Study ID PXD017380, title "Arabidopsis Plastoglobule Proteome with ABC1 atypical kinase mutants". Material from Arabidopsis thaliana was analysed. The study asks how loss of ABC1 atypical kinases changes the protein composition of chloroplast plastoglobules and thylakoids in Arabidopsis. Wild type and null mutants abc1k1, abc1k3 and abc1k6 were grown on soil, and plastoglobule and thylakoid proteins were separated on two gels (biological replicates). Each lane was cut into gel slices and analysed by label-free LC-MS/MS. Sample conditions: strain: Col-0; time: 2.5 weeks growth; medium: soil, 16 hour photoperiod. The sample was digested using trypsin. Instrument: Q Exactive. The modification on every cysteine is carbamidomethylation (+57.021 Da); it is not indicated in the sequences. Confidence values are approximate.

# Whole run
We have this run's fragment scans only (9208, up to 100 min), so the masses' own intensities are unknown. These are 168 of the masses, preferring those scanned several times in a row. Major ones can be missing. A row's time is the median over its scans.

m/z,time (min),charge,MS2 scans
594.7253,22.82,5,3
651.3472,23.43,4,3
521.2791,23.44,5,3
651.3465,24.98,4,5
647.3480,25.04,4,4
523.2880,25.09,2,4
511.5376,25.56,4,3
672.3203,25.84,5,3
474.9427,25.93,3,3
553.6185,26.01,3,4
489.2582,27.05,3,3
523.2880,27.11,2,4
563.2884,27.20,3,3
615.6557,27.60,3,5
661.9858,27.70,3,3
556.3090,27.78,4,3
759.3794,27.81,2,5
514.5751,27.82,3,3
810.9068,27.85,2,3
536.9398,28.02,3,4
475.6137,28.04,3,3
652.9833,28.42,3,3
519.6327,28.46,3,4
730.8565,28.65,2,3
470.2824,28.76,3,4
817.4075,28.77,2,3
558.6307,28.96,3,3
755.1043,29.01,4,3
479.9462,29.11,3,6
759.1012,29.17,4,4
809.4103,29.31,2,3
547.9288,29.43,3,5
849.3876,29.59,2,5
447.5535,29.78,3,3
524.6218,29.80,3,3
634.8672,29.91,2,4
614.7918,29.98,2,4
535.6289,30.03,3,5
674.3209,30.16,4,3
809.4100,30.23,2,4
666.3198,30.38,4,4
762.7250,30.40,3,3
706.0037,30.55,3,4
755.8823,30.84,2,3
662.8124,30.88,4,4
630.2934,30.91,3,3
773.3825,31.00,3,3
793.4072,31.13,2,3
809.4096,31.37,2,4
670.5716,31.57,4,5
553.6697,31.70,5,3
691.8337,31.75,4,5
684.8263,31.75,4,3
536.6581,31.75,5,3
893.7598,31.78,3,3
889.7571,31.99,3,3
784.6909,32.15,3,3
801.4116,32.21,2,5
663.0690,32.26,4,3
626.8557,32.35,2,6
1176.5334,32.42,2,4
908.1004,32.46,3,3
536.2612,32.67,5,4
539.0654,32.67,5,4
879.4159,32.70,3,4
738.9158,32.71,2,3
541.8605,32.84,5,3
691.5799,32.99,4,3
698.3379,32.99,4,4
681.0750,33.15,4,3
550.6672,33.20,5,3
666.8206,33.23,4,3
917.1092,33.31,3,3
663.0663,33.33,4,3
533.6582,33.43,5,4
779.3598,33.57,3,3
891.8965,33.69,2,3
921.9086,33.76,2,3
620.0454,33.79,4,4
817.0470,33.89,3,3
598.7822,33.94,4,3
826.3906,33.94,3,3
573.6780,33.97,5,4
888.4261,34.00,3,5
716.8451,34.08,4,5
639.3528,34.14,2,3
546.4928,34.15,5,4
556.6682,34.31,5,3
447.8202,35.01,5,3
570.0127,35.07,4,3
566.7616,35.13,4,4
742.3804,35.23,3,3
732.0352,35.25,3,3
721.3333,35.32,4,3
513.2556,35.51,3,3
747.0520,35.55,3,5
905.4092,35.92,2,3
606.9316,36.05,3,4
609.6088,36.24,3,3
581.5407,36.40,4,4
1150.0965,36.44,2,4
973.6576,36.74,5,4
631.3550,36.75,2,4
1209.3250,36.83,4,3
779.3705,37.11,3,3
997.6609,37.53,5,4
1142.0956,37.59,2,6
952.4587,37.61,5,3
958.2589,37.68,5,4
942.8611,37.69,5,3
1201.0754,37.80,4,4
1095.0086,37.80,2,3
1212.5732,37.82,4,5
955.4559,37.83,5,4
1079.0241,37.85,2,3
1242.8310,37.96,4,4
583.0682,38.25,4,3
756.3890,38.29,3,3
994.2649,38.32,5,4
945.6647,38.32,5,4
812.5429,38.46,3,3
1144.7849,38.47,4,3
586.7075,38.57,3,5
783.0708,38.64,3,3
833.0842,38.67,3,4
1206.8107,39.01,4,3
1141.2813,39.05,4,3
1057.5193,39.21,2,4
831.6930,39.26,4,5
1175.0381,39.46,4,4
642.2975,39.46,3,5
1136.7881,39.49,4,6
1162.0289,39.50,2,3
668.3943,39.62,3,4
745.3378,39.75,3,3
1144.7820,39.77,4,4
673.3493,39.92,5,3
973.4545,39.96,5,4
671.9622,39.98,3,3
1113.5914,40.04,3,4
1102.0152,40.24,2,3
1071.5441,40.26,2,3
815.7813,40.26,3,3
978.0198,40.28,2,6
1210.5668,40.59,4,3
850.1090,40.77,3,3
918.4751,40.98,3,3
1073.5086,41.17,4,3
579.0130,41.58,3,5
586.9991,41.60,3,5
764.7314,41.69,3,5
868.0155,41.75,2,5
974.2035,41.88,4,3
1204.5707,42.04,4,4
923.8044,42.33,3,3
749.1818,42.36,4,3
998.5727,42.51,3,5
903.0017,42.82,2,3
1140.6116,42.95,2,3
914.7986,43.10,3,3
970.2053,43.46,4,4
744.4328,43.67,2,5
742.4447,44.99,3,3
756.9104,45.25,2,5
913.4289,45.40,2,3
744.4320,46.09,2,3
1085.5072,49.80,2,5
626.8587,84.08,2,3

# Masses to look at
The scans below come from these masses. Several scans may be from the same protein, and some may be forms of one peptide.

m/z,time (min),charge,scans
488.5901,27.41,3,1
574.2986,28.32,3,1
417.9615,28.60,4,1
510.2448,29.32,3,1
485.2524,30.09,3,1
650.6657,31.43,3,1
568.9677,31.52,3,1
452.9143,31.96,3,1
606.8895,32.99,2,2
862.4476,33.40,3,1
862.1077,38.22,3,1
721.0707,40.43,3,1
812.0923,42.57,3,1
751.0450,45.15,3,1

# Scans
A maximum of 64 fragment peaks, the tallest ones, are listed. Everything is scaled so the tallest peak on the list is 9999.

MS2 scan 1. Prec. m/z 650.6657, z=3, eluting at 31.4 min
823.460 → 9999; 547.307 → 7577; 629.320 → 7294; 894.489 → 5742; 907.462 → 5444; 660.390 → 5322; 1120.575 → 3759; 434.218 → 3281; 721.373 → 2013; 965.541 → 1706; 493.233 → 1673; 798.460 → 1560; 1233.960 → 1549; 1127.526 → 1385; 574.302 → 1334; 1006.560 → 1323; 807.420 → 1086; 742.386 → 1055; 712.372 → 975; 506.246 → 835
Labelled peaks: 434.22 = y_3+; 547.31 = y_4+; 660.39 = y_5+; 823.46 = y_6+; 894.49 = y_7+; 965.54 = y_8+; 493.23 = b_9++; 1127.53 = b_11+
Peptide: LQKEGEEGNAAYILMQR
P(correct): 90%
From: Glutathione synthetase, chloroplastic (GSH2, P46416)

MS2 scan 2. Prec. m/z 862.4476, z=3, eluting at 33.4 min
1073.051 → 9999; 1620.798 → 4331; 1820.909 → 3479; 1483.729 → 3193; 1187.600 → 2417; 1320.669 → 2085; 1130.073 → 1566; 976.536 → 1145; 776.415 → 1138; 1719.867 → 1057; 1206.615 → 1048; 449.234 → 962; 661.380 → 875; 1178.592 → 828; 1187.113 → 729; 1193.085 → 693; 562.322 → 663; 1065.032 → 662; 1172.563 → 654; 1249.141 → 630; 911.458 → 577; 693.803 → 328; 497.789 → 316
Labelled peaks: 449.23 = y_4+; 562.32 = y_5+; 661.38 = y_6+; 776.42 = y_7+; 976.54 = y_9+; 1206.62 = y_11+; 1320.67 = y_12+; 1483.73 = y_13+; 1620.80 = y_14+; 1719.87 = y_15+; 1820.91 = y_16+; 1073.05 = y_19++; 1130.07 = y_20++; 1178.59 = y_21-NH3++
Peptide: VINNPNITVHYNTETVDVLSNTK
P(correct): 99%
From: NADPH-dependent thioredoxin reductase 3 (NTRC, O22229)

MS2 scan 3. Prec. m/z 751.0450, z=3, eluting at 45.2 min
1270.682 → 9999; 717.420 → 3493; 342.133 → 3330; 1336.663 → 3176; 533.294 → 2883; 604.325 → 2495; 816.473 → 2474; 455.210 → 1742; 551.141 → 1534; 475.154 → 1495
Labelled peaks: 533.29 = y_5+; 604.33 = y_6+; 717.42 = y_7+; 816.47 = y_8+; 1270.68 = y_12+; 342.13 = int(PDE)
Peptide: EFM[+15.9949]NSGSLVPDEIVIAMVAGR
P(correct): 90%
From: Adenylate kinase 5, chloroplastic (At5g35170, Q8VYL1)

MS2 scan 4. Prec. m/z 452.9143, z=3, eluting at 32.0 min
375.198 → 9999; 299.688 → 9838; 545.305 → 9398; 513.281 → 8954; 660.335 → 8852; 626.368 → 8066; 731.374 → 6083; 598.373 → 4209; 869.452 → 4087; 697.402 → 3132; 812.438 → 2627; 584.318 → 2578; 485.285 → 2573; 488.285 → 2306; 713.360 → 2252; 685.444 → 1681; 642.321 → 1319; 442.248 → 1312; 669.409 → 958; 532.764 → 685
Labelled peaks: 375.20 = y_3+; 488.29 = y_4+; 545.31 = y_5+; 660.34 = y_6+; 731.37 = y_7+; 442.25 = b_4+; 513.28 = b_5+; 626.37 = b_6+; 697.40 = b_7+; 812.44 = b_8+; 869.45 = b_9+; 642.32 = y_6-H2O+; 713.36 = y_7-H2O+; 485.29 = a_5+; 598.37 = a_6+; 669.41 = a_7+
Peptide: GLRDAIADGIEAR
P(correct): 99%
From: Alanine aminotransferase 1, mitochondrial (ALAAT1, F4I7I0)

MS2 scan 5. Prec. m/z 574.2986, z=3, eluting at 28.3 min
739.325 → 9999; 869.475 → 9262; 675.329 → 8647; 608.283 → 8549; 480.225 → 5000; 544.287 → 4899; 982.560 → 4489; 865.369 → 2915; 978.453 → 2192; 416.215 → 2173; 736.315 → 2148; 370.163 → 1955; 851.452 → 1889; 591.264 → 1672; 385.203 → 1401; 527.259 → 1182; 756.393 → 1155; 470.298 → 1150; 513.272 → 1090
Labelled peaks: 480.23 = y_4+; 608.28 = y_5+; 739.33 = y_6+; 370.16 = y_6++; 470.30 = b_4+; 869.48 = b_9+; 982.56 = b_10+; 544.29 = y_5-CH4SO+; 675.33 = y_6-CH4SO+; 978.45 = y_9-H2O+
Peptide: LKDLPASSGIMQTM[+15.9949]GR
P(correct): 90%
From: Adenylate kinase 5, chloroplastic (At5g35170, Q8VYL1)

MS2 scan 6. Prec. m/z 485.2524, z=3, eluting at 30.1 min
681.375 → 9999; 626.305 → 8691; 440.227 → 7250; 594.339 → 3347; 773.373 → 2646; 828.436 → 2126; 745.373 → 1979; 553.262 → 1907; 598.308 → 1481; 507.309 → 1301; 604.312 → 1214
Labelled peaks: 507.31 = y_4+; 594.34 = y_5+; 681.38 = y_6+; 828.44 = y_7+; 440.23 = b_4+; 626.31 = b_5+; 773.37 = b_6+; 598.31 = a_5+
Peptide: RGPEWFSSFGRK
P(correct): 90%
From: NADH dehydrogenase [ubiquinone] flavoprotein 1, mitochondrial (At5g08530, Q9FNN5)

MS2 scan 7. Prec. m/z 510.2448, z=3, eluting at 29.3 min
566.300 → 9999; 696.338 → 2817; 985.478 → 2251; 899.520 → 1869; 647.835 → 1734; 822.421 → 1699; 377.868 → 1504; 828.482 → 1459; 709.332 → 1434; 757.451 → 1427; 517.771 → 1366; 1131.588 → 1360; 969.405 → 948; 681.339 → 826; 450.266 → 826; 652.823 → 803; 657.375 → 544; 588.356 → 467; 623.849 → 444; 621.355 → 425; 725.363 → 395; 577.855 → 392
Labelled peaks: 517.77 = y_7++; 1131.59 = y_8+; 566.30 = y_8++; 377.87 = y_8+++; 647.84 = y_9++; 709.33 = int(PYRYE)
Peptide: M[+15.9949]SYPYRYELYK
P(correct): 90%
From: Adenylate kinase 5, chloroplastic (At5g35170, Q8VYL1)

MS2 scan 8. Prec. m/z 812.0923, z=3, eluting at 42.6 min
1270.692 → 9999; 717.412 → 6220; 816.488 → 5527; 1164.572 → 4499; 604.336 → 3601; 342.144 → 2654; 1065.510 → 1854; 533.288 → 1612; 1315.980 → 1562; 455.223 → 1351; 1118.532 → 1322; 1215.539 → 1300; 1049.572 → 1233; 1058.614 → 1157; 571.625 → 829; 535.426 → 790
Compared with scan 3, this peptide measures about 183.14 Da heavier. Recurring here: scan 3's y_5+, y_6+, y_7+, y_8+ and y_12+.
Labelled peaks: 533.29 = y_5+; 604.34 = y_6+; 717.41 = y_7+; 816.49 = y_8+; 1058.61 = y_10+; 1270.69 = y_12+; 1065.51 = b_10+; 1164.57 = b_11+
Peptide: AKEFMNSGSLVPDEIVIAMVAGR
P(correct): 90%
From: Adenylate kinase 5, chloroplastic (At5g35170, Q8VYL1)

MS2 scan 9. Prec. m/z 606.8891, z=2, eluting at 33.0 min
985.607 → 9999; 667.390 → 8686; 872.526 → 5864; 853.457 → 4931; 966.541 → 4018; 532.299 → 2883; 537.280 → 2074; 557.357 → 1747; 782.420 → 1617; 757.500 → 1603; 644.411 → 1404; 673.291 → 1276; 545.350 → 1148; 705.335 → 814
Labelled peaks: 545.35 = y_5+; 644.41 = y_6+; 757.50 = y_7+; 872.53 = y_8+; 985.61 = y_9+; 557.36 = y_10++
Peptide: VKIDLVTGIVR
P(correct): 99%
From: Probable carotenoid cleavage dioxygenase 4, chloroplastic (CCD4, O49675)

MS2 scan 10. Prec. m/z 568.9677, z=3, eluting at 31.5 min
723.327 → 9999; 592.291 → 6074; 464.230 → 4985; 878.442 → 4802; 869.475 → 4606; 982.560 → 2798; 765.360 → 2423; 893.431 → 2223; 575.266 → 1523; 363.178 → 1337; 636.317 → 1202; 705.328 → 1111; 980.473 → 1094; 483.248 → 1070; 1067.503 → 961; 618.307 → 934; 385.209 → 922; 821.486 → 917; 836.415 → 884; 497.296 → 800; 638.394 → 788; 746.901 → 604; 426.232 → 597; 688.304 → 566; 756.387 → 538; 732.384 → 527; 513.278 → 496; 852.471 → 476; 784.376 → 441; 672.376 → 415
Against scan 5, this peptide measures about 15.99 Da lighter. The peaks in common include that scan's b_9+ and b_10+. Shifted by that mass: scan 5's y_4+ to 464.23, y_5+ to 592.29, y_6+ to 723.33.
Labelled peaks: 363.18 = y_3+; 464.23 = y_4+; 592.29 = y_5+; 723.33 = y_6+; 836.42 = y_7+; 893.43 = y_8+; 980.47 = y_9+; 1067.50 = y_10+; 618.31 = y_12++; 638.39 = b_6+; 869.48 = b_9+; 982.56 = b_10+; 575.27 = y_5-NH3+; 705.33 = y_6-H2O+; 426.23 = b_9-H2O++
Peptide: LKDLPASSGIMQTMGR
P(correct): 99%
From: Adenylate kinase 5, chloroplastic (At5g35170, Q8VYL1)

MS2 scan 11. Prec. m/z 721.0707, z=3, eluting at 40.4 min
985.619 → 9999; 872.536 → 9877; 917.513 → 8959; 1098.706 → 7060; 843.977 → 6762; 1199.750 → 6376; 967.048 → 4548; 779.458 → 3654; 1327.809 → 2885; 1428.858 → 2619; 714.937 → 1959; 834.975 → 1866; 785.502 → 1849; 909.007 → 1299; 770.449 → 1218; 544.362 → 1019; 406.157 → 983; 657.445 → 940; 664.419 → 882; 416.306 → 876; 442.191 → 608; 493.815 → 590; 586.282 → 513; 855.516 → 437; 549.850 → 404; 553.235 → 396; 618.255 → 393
Labelled peaks: 416.31 = y_3+; 544.36 = y_4+; 657.45 = y_5+; 785.50 = y_6+; 872.54 = y_7+; 985.62 = y_8+; 1098.71 = y_9+; 549.85 = y_9++; 1199.75 = y_10+; 1327.81 = y_11+; 664.42 = y_11++; 1428.86 = y_12+; 714.94 = y_12++; 779.46 = y_13++; 843.98 = y_14++; 917.51 = y_15++; 967.05 = y_16++; 855.52 = y_7-NH3+; 770.45 = y_13-H2O++; 834.98 = y_14-H2O++; 909.01 = y_15-NH3++; 586.28 = b_5-H2O+
Peptide: EVVFEETQTLLSQIQLKR
P(correct): 99%
From: Adenylate kinase 5, chloroplastic (At5g35170, Q8VYL1)

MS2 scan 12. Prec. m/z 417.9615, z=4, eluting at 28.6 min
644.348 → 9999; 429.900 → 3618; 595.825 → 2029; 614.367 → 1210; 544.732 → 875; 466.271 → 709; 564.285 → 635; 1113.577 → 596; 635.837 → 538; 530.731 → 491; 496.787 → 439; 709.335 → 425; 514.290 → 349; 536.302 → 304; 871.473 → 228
Labelled peaks: 466.27 = y_3+; 871.47 = y_6+; 514.29 = y_7++; 595.83 = y_8++; 644.35 = y_9++; 429.90 = y_9+++; 635.84 = y_9-NH3++; 709.34 = int(PYRYE)
Peptide: MSYPYRYELYKR
P(correct): 90%
From: Adenylate kinase 5, chloroplastic (At5g35170, Q8VYL1)

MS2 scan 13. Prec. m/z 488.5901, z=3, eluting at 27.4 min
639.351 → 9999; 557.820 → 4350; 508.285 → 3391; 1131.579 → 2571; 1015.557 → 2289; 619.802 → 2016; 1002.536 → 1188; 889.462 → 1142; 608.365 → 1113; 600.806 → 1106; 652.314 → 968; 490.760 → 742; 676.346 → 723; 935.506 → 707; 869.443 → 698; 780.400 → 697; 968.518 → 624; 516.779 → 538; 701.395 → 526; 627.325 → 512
Labelled peaks: 1015.56 = y_8+; 508.29 = y_8++; 557.82 = y_9++; 639.35 = y_10++
Peptide: GEYVNERLNLEK
P(correct): 90%
From: NADH dehydrogenase [ubiquinone] flavoprotein 1, mitochondrial (At5g08530, Q9FNN5)

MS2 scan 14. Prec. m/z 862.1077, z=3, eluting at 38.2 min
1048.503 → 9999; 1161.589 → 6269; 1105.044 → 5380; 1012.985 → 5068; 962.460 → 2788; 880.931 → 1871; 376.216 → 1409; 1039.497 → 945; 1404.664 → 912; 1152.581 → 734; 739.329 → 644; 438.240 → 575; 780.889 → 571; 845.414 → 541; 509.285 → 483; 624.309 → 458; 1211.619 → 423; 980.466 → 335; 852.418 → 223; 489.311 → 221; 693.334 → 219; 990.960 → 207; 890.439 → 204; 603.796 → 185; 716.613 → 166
Labelled peaks: 438.24 = y_4+; 624.31 = y_6+; 739.33 = y_7+; 852.42 = y_8+; 980.47 = y_9+; 603.80 = y_11++; 1404.66 = y_13+; 780.89 = y_14++; 845.41 = y_15++; 880.93 = y_16++; 962.46 = y_17++; 1012.99 = y_18++; 1048.50 = y_19++; 1105.04 = y_20++; 1161.59 = y_21++; 489.31 = b_4+; 1039.50 = y_19-H2O++; 1152.58 = y_21-H2O++
Peptide: YVLLATYAERPTPEQIDDAFSGK
P(correct): 99%
From: Adenylate kinase 5, chloroplastic (At5g35170, Q8VYL1)

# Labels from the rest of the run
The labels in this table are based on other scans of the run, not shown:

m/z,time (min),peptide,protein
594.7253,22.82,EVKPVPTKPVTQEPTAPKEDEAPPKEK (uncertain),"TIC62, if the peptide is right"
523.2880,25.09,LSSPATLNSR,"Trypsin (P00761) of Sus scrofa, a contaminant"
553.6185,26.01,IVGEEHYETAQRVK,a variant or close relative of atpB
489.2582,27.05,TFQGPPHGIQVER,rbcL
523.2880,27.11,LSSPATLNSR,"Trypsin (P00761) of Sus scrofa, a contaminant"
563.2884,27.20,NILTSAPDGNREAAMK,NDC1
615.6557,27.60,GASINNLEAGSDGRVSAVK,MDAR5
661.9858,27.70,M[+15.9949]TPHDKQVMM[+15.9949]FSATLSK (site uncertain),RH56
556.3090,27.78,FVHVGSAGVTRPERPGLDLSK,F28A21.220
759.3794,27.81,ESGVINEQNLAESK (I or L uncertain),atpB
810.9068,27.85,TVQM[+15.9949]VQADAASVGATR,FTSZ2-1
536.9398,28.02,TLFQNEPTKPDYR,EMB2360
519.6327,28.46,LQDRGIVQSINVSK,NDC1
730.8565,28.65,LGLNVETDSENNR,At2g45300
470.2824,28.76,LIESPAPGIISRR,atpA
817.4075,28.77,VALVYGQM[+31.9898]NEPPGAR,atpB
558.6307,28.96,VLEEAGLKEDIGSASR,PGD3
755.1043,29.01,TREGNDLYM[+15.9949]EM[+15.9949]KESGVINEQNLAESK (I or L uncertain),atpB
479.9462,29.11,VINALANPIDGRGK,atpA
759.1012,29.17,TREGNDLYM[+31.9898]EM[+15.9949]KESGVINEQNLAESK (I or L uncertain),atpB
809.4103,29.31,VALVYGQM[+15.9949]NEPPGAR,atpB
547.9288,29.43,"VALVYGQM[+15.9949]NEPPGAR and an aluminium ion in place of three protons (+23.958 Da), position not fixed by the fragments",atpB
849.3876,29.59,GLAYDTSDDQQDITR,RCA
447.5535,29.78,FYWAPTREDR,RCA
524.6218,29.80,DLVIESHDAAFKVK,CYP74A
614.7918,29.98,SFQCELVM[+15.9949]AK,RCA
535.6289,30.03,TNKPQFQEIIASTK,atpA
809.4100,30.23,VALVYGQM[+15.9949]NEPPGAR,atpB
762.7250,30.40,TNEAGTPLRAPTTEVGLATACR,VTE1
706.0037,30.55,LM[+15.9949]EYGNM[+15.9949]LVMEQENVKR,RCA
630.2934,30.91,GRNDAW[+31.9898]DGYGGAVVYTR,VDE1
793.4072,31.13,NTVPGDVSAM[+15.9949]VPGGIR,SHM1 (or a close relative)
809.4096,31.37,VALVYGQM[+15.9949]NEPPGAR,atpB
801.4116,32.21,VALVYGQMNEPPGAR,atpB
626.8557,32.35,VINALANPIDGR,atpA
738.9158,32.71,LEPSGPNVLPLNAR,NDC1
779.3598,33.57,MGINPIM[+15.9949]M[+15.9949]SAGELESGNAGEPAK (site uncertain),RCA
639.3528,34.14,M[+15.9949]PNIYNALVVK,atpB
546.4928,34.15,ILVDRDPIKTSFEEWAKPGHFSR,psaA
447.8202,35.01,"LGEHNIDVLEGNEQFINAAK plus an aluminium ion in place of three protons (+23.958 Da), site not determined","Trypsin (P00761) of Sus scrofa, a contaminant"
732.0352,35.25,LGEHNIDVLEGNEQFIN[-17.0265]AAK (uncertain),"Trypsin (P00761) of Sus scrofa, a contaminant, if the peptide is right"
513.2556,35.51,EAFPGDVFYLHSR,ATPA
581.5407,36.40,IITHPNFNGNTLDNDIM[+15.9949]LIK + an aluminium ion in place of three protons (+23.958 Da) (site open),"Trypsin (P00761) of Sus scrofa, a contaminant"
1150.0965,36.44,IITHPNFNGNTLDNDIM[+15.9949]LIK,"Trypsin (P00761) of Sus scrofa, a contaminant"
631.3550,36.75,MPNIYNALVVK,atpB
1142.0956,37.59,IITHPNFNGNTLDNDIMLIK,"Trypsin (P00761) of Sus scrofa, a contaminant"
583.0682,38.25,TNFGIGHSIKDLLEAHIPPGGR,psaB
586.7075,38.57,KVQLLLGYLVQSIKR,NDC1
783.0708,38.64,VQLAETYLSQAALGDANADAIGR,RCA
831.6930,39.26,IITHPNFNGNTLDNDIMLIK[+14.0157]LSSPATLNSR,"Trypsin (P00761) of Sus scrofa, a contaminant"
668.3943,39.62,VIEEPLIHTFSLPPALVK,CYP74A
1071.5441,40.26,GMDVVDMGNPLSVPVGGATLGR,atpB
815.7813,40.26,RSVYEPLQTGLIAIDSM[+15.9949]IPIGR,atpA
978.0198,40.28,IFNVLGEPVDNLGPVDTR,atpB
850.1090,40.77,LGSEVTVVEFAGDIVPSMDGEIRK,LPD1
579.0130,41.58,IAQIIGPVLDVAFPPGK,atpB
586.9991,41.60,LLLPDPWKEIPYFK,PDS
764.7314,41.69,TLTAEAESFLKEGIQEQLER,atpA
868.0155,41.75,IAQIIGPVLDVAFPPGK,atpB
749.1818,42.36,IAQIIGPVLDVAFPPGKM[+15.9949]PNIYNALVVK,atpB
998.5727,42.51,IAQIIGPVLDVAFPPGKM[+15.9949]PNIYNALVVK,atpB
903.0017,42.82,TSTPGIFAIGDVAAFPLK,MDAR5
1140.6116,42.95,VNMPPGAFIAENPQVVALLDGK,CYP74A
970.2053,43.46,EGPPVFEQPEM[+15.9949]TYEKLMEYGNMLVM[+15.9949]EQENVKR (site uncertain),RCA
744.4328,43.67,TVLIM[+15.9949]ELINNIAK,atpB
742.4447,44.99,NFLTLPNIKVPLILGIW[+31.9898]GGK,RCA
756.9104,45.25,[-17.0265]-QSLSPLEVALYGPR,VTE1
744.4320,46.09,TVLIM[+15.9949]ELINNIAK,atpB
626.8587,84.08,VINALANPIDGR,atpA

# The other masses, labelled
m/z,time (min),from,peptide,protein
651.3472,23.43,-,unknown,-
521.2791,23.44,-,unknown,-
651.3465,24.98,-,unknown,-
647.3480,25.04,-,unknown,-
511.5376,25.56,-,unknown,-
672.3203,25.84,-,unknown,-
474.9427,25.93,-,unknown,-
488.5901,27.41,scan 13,GEYVNERLNLEK,At5g08530
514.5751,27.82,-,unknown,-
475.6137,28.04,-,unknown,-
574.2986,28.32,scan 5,LKDLPASSGIMQTM[+15.9949]GR,At5g35170
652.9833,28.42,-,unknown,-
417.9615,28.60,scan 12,MSYPYRYELYKR,At5g35170
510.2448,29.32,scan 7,M[+15.9949]SYPYRYELYK,At5g35170
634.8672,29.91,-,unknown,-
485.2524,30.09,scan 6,RGPEWFSSFGRK,At5g08530
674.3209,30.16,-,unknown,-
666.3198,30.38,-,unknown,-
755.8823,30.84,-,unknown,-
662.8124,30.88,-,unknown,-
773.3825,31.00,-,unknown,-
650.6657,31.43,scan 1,LQKEGEEGNAAYILMQR,GSH2
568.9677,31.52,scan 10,LKDLPASSGIMQTMGR,At5g35170
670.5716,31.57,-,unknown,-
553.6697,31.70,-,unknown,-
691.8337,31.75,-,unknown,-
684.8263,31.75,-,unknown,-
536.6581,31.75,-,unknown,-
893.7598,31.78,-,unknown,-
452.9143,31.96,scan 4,GLRDAIADGIEAR,ALAAT1
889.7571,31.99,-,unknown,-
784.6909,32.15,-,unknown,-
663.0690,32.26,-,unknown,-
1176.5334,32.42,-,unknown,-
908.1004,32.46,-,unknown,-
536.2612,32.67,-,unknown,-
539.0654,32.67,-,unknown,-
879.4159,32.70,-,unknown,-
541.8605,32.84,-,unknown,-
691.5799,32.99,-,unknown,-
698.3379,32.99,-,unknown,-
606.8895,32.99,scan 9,VKIDLVTGIVR,CCD4
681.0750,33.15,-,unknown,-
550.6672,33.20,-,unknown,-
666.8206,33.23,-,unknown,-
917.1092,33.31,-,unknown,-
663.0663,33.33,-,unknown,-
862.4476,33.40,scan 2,VINNPNITVHYNTETVDVLSNTK,NTRC
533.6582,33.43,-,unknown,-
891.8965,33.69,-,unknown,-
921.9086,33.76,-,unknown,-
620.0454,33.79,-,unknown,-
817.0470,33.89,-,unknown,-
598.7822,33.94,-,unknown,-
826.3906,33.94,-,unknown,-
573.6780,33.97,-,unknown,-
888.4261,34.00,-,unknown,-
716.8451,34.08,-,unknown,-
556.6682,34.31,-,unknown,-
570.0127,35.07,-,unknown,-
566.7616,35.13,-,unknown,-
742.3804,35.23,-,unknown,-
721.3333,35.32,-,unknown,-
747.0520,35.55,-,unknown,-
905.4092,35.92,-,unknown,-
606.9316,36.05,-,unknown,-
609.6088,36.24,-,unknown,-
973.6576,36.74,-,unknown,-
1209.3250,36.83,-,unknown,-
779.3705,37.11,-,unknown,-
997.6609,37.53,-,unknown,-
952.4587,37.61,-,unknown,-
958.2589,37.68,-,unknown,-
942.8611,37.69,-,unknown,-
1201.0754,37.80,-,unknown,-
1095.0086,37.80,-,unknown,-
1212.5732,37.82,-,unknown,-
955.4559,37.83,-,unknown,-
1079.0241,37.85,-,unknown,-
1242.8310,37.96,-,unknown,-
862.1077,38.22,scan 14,YVLLATYAERPTPEQIDDAFSGK,At5g35170
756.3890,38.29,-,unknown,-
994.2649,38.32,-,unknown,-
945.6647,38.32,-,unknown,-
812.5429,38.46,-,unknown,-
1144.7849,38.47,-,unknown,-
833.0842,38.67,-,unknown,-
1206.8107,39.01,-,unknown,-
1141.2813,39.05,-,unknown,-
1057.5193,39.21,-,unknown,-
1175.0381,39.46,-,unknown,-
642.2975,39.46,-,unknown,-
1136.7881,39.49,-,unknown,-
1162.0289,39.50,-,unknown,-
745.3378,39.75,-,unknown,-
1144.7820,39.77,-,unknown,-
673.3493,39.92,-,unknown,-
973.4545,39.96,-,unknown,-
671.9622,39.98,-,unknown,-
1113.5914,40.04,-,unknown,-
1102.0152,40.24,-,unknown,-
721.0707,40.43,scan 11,EVVFEETQTLLSQIQLKR,At5g35170
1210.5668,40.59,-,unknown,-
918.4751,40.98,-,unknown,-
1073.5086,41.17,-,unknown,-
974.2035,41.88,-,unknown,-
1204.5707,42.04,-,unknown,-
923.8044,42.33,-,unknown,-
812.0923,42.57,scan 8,AKEFMNSGSLVPDEIVIAMVAGR,At5g35170
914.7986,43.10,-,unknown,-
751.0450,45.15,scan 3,EFM[+15.9949]NSGSLVPDEIVIAMVAGR,At5g35170
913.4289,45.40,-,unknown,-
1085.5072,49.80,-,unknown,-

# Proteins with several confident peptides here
- Scans 3, 5, 7, 8, 10, 11, 12 and 14: 7 peptides of Adenylate kinase 5, chloroplastic (At5g35170, Q8VYL1). These scans cover residues 128-150, 272-289, 476-491, 525-536 and 546-568 of its 588 residues.
- Scans 6 and 13: 2 peptides of NADH dehydrogenase [ubiquinone] flavoprotein 1, mitochondrial (At5g08530, Q9FNN5). These scans cover residues 183-194 and 280-291 of its 486 residues.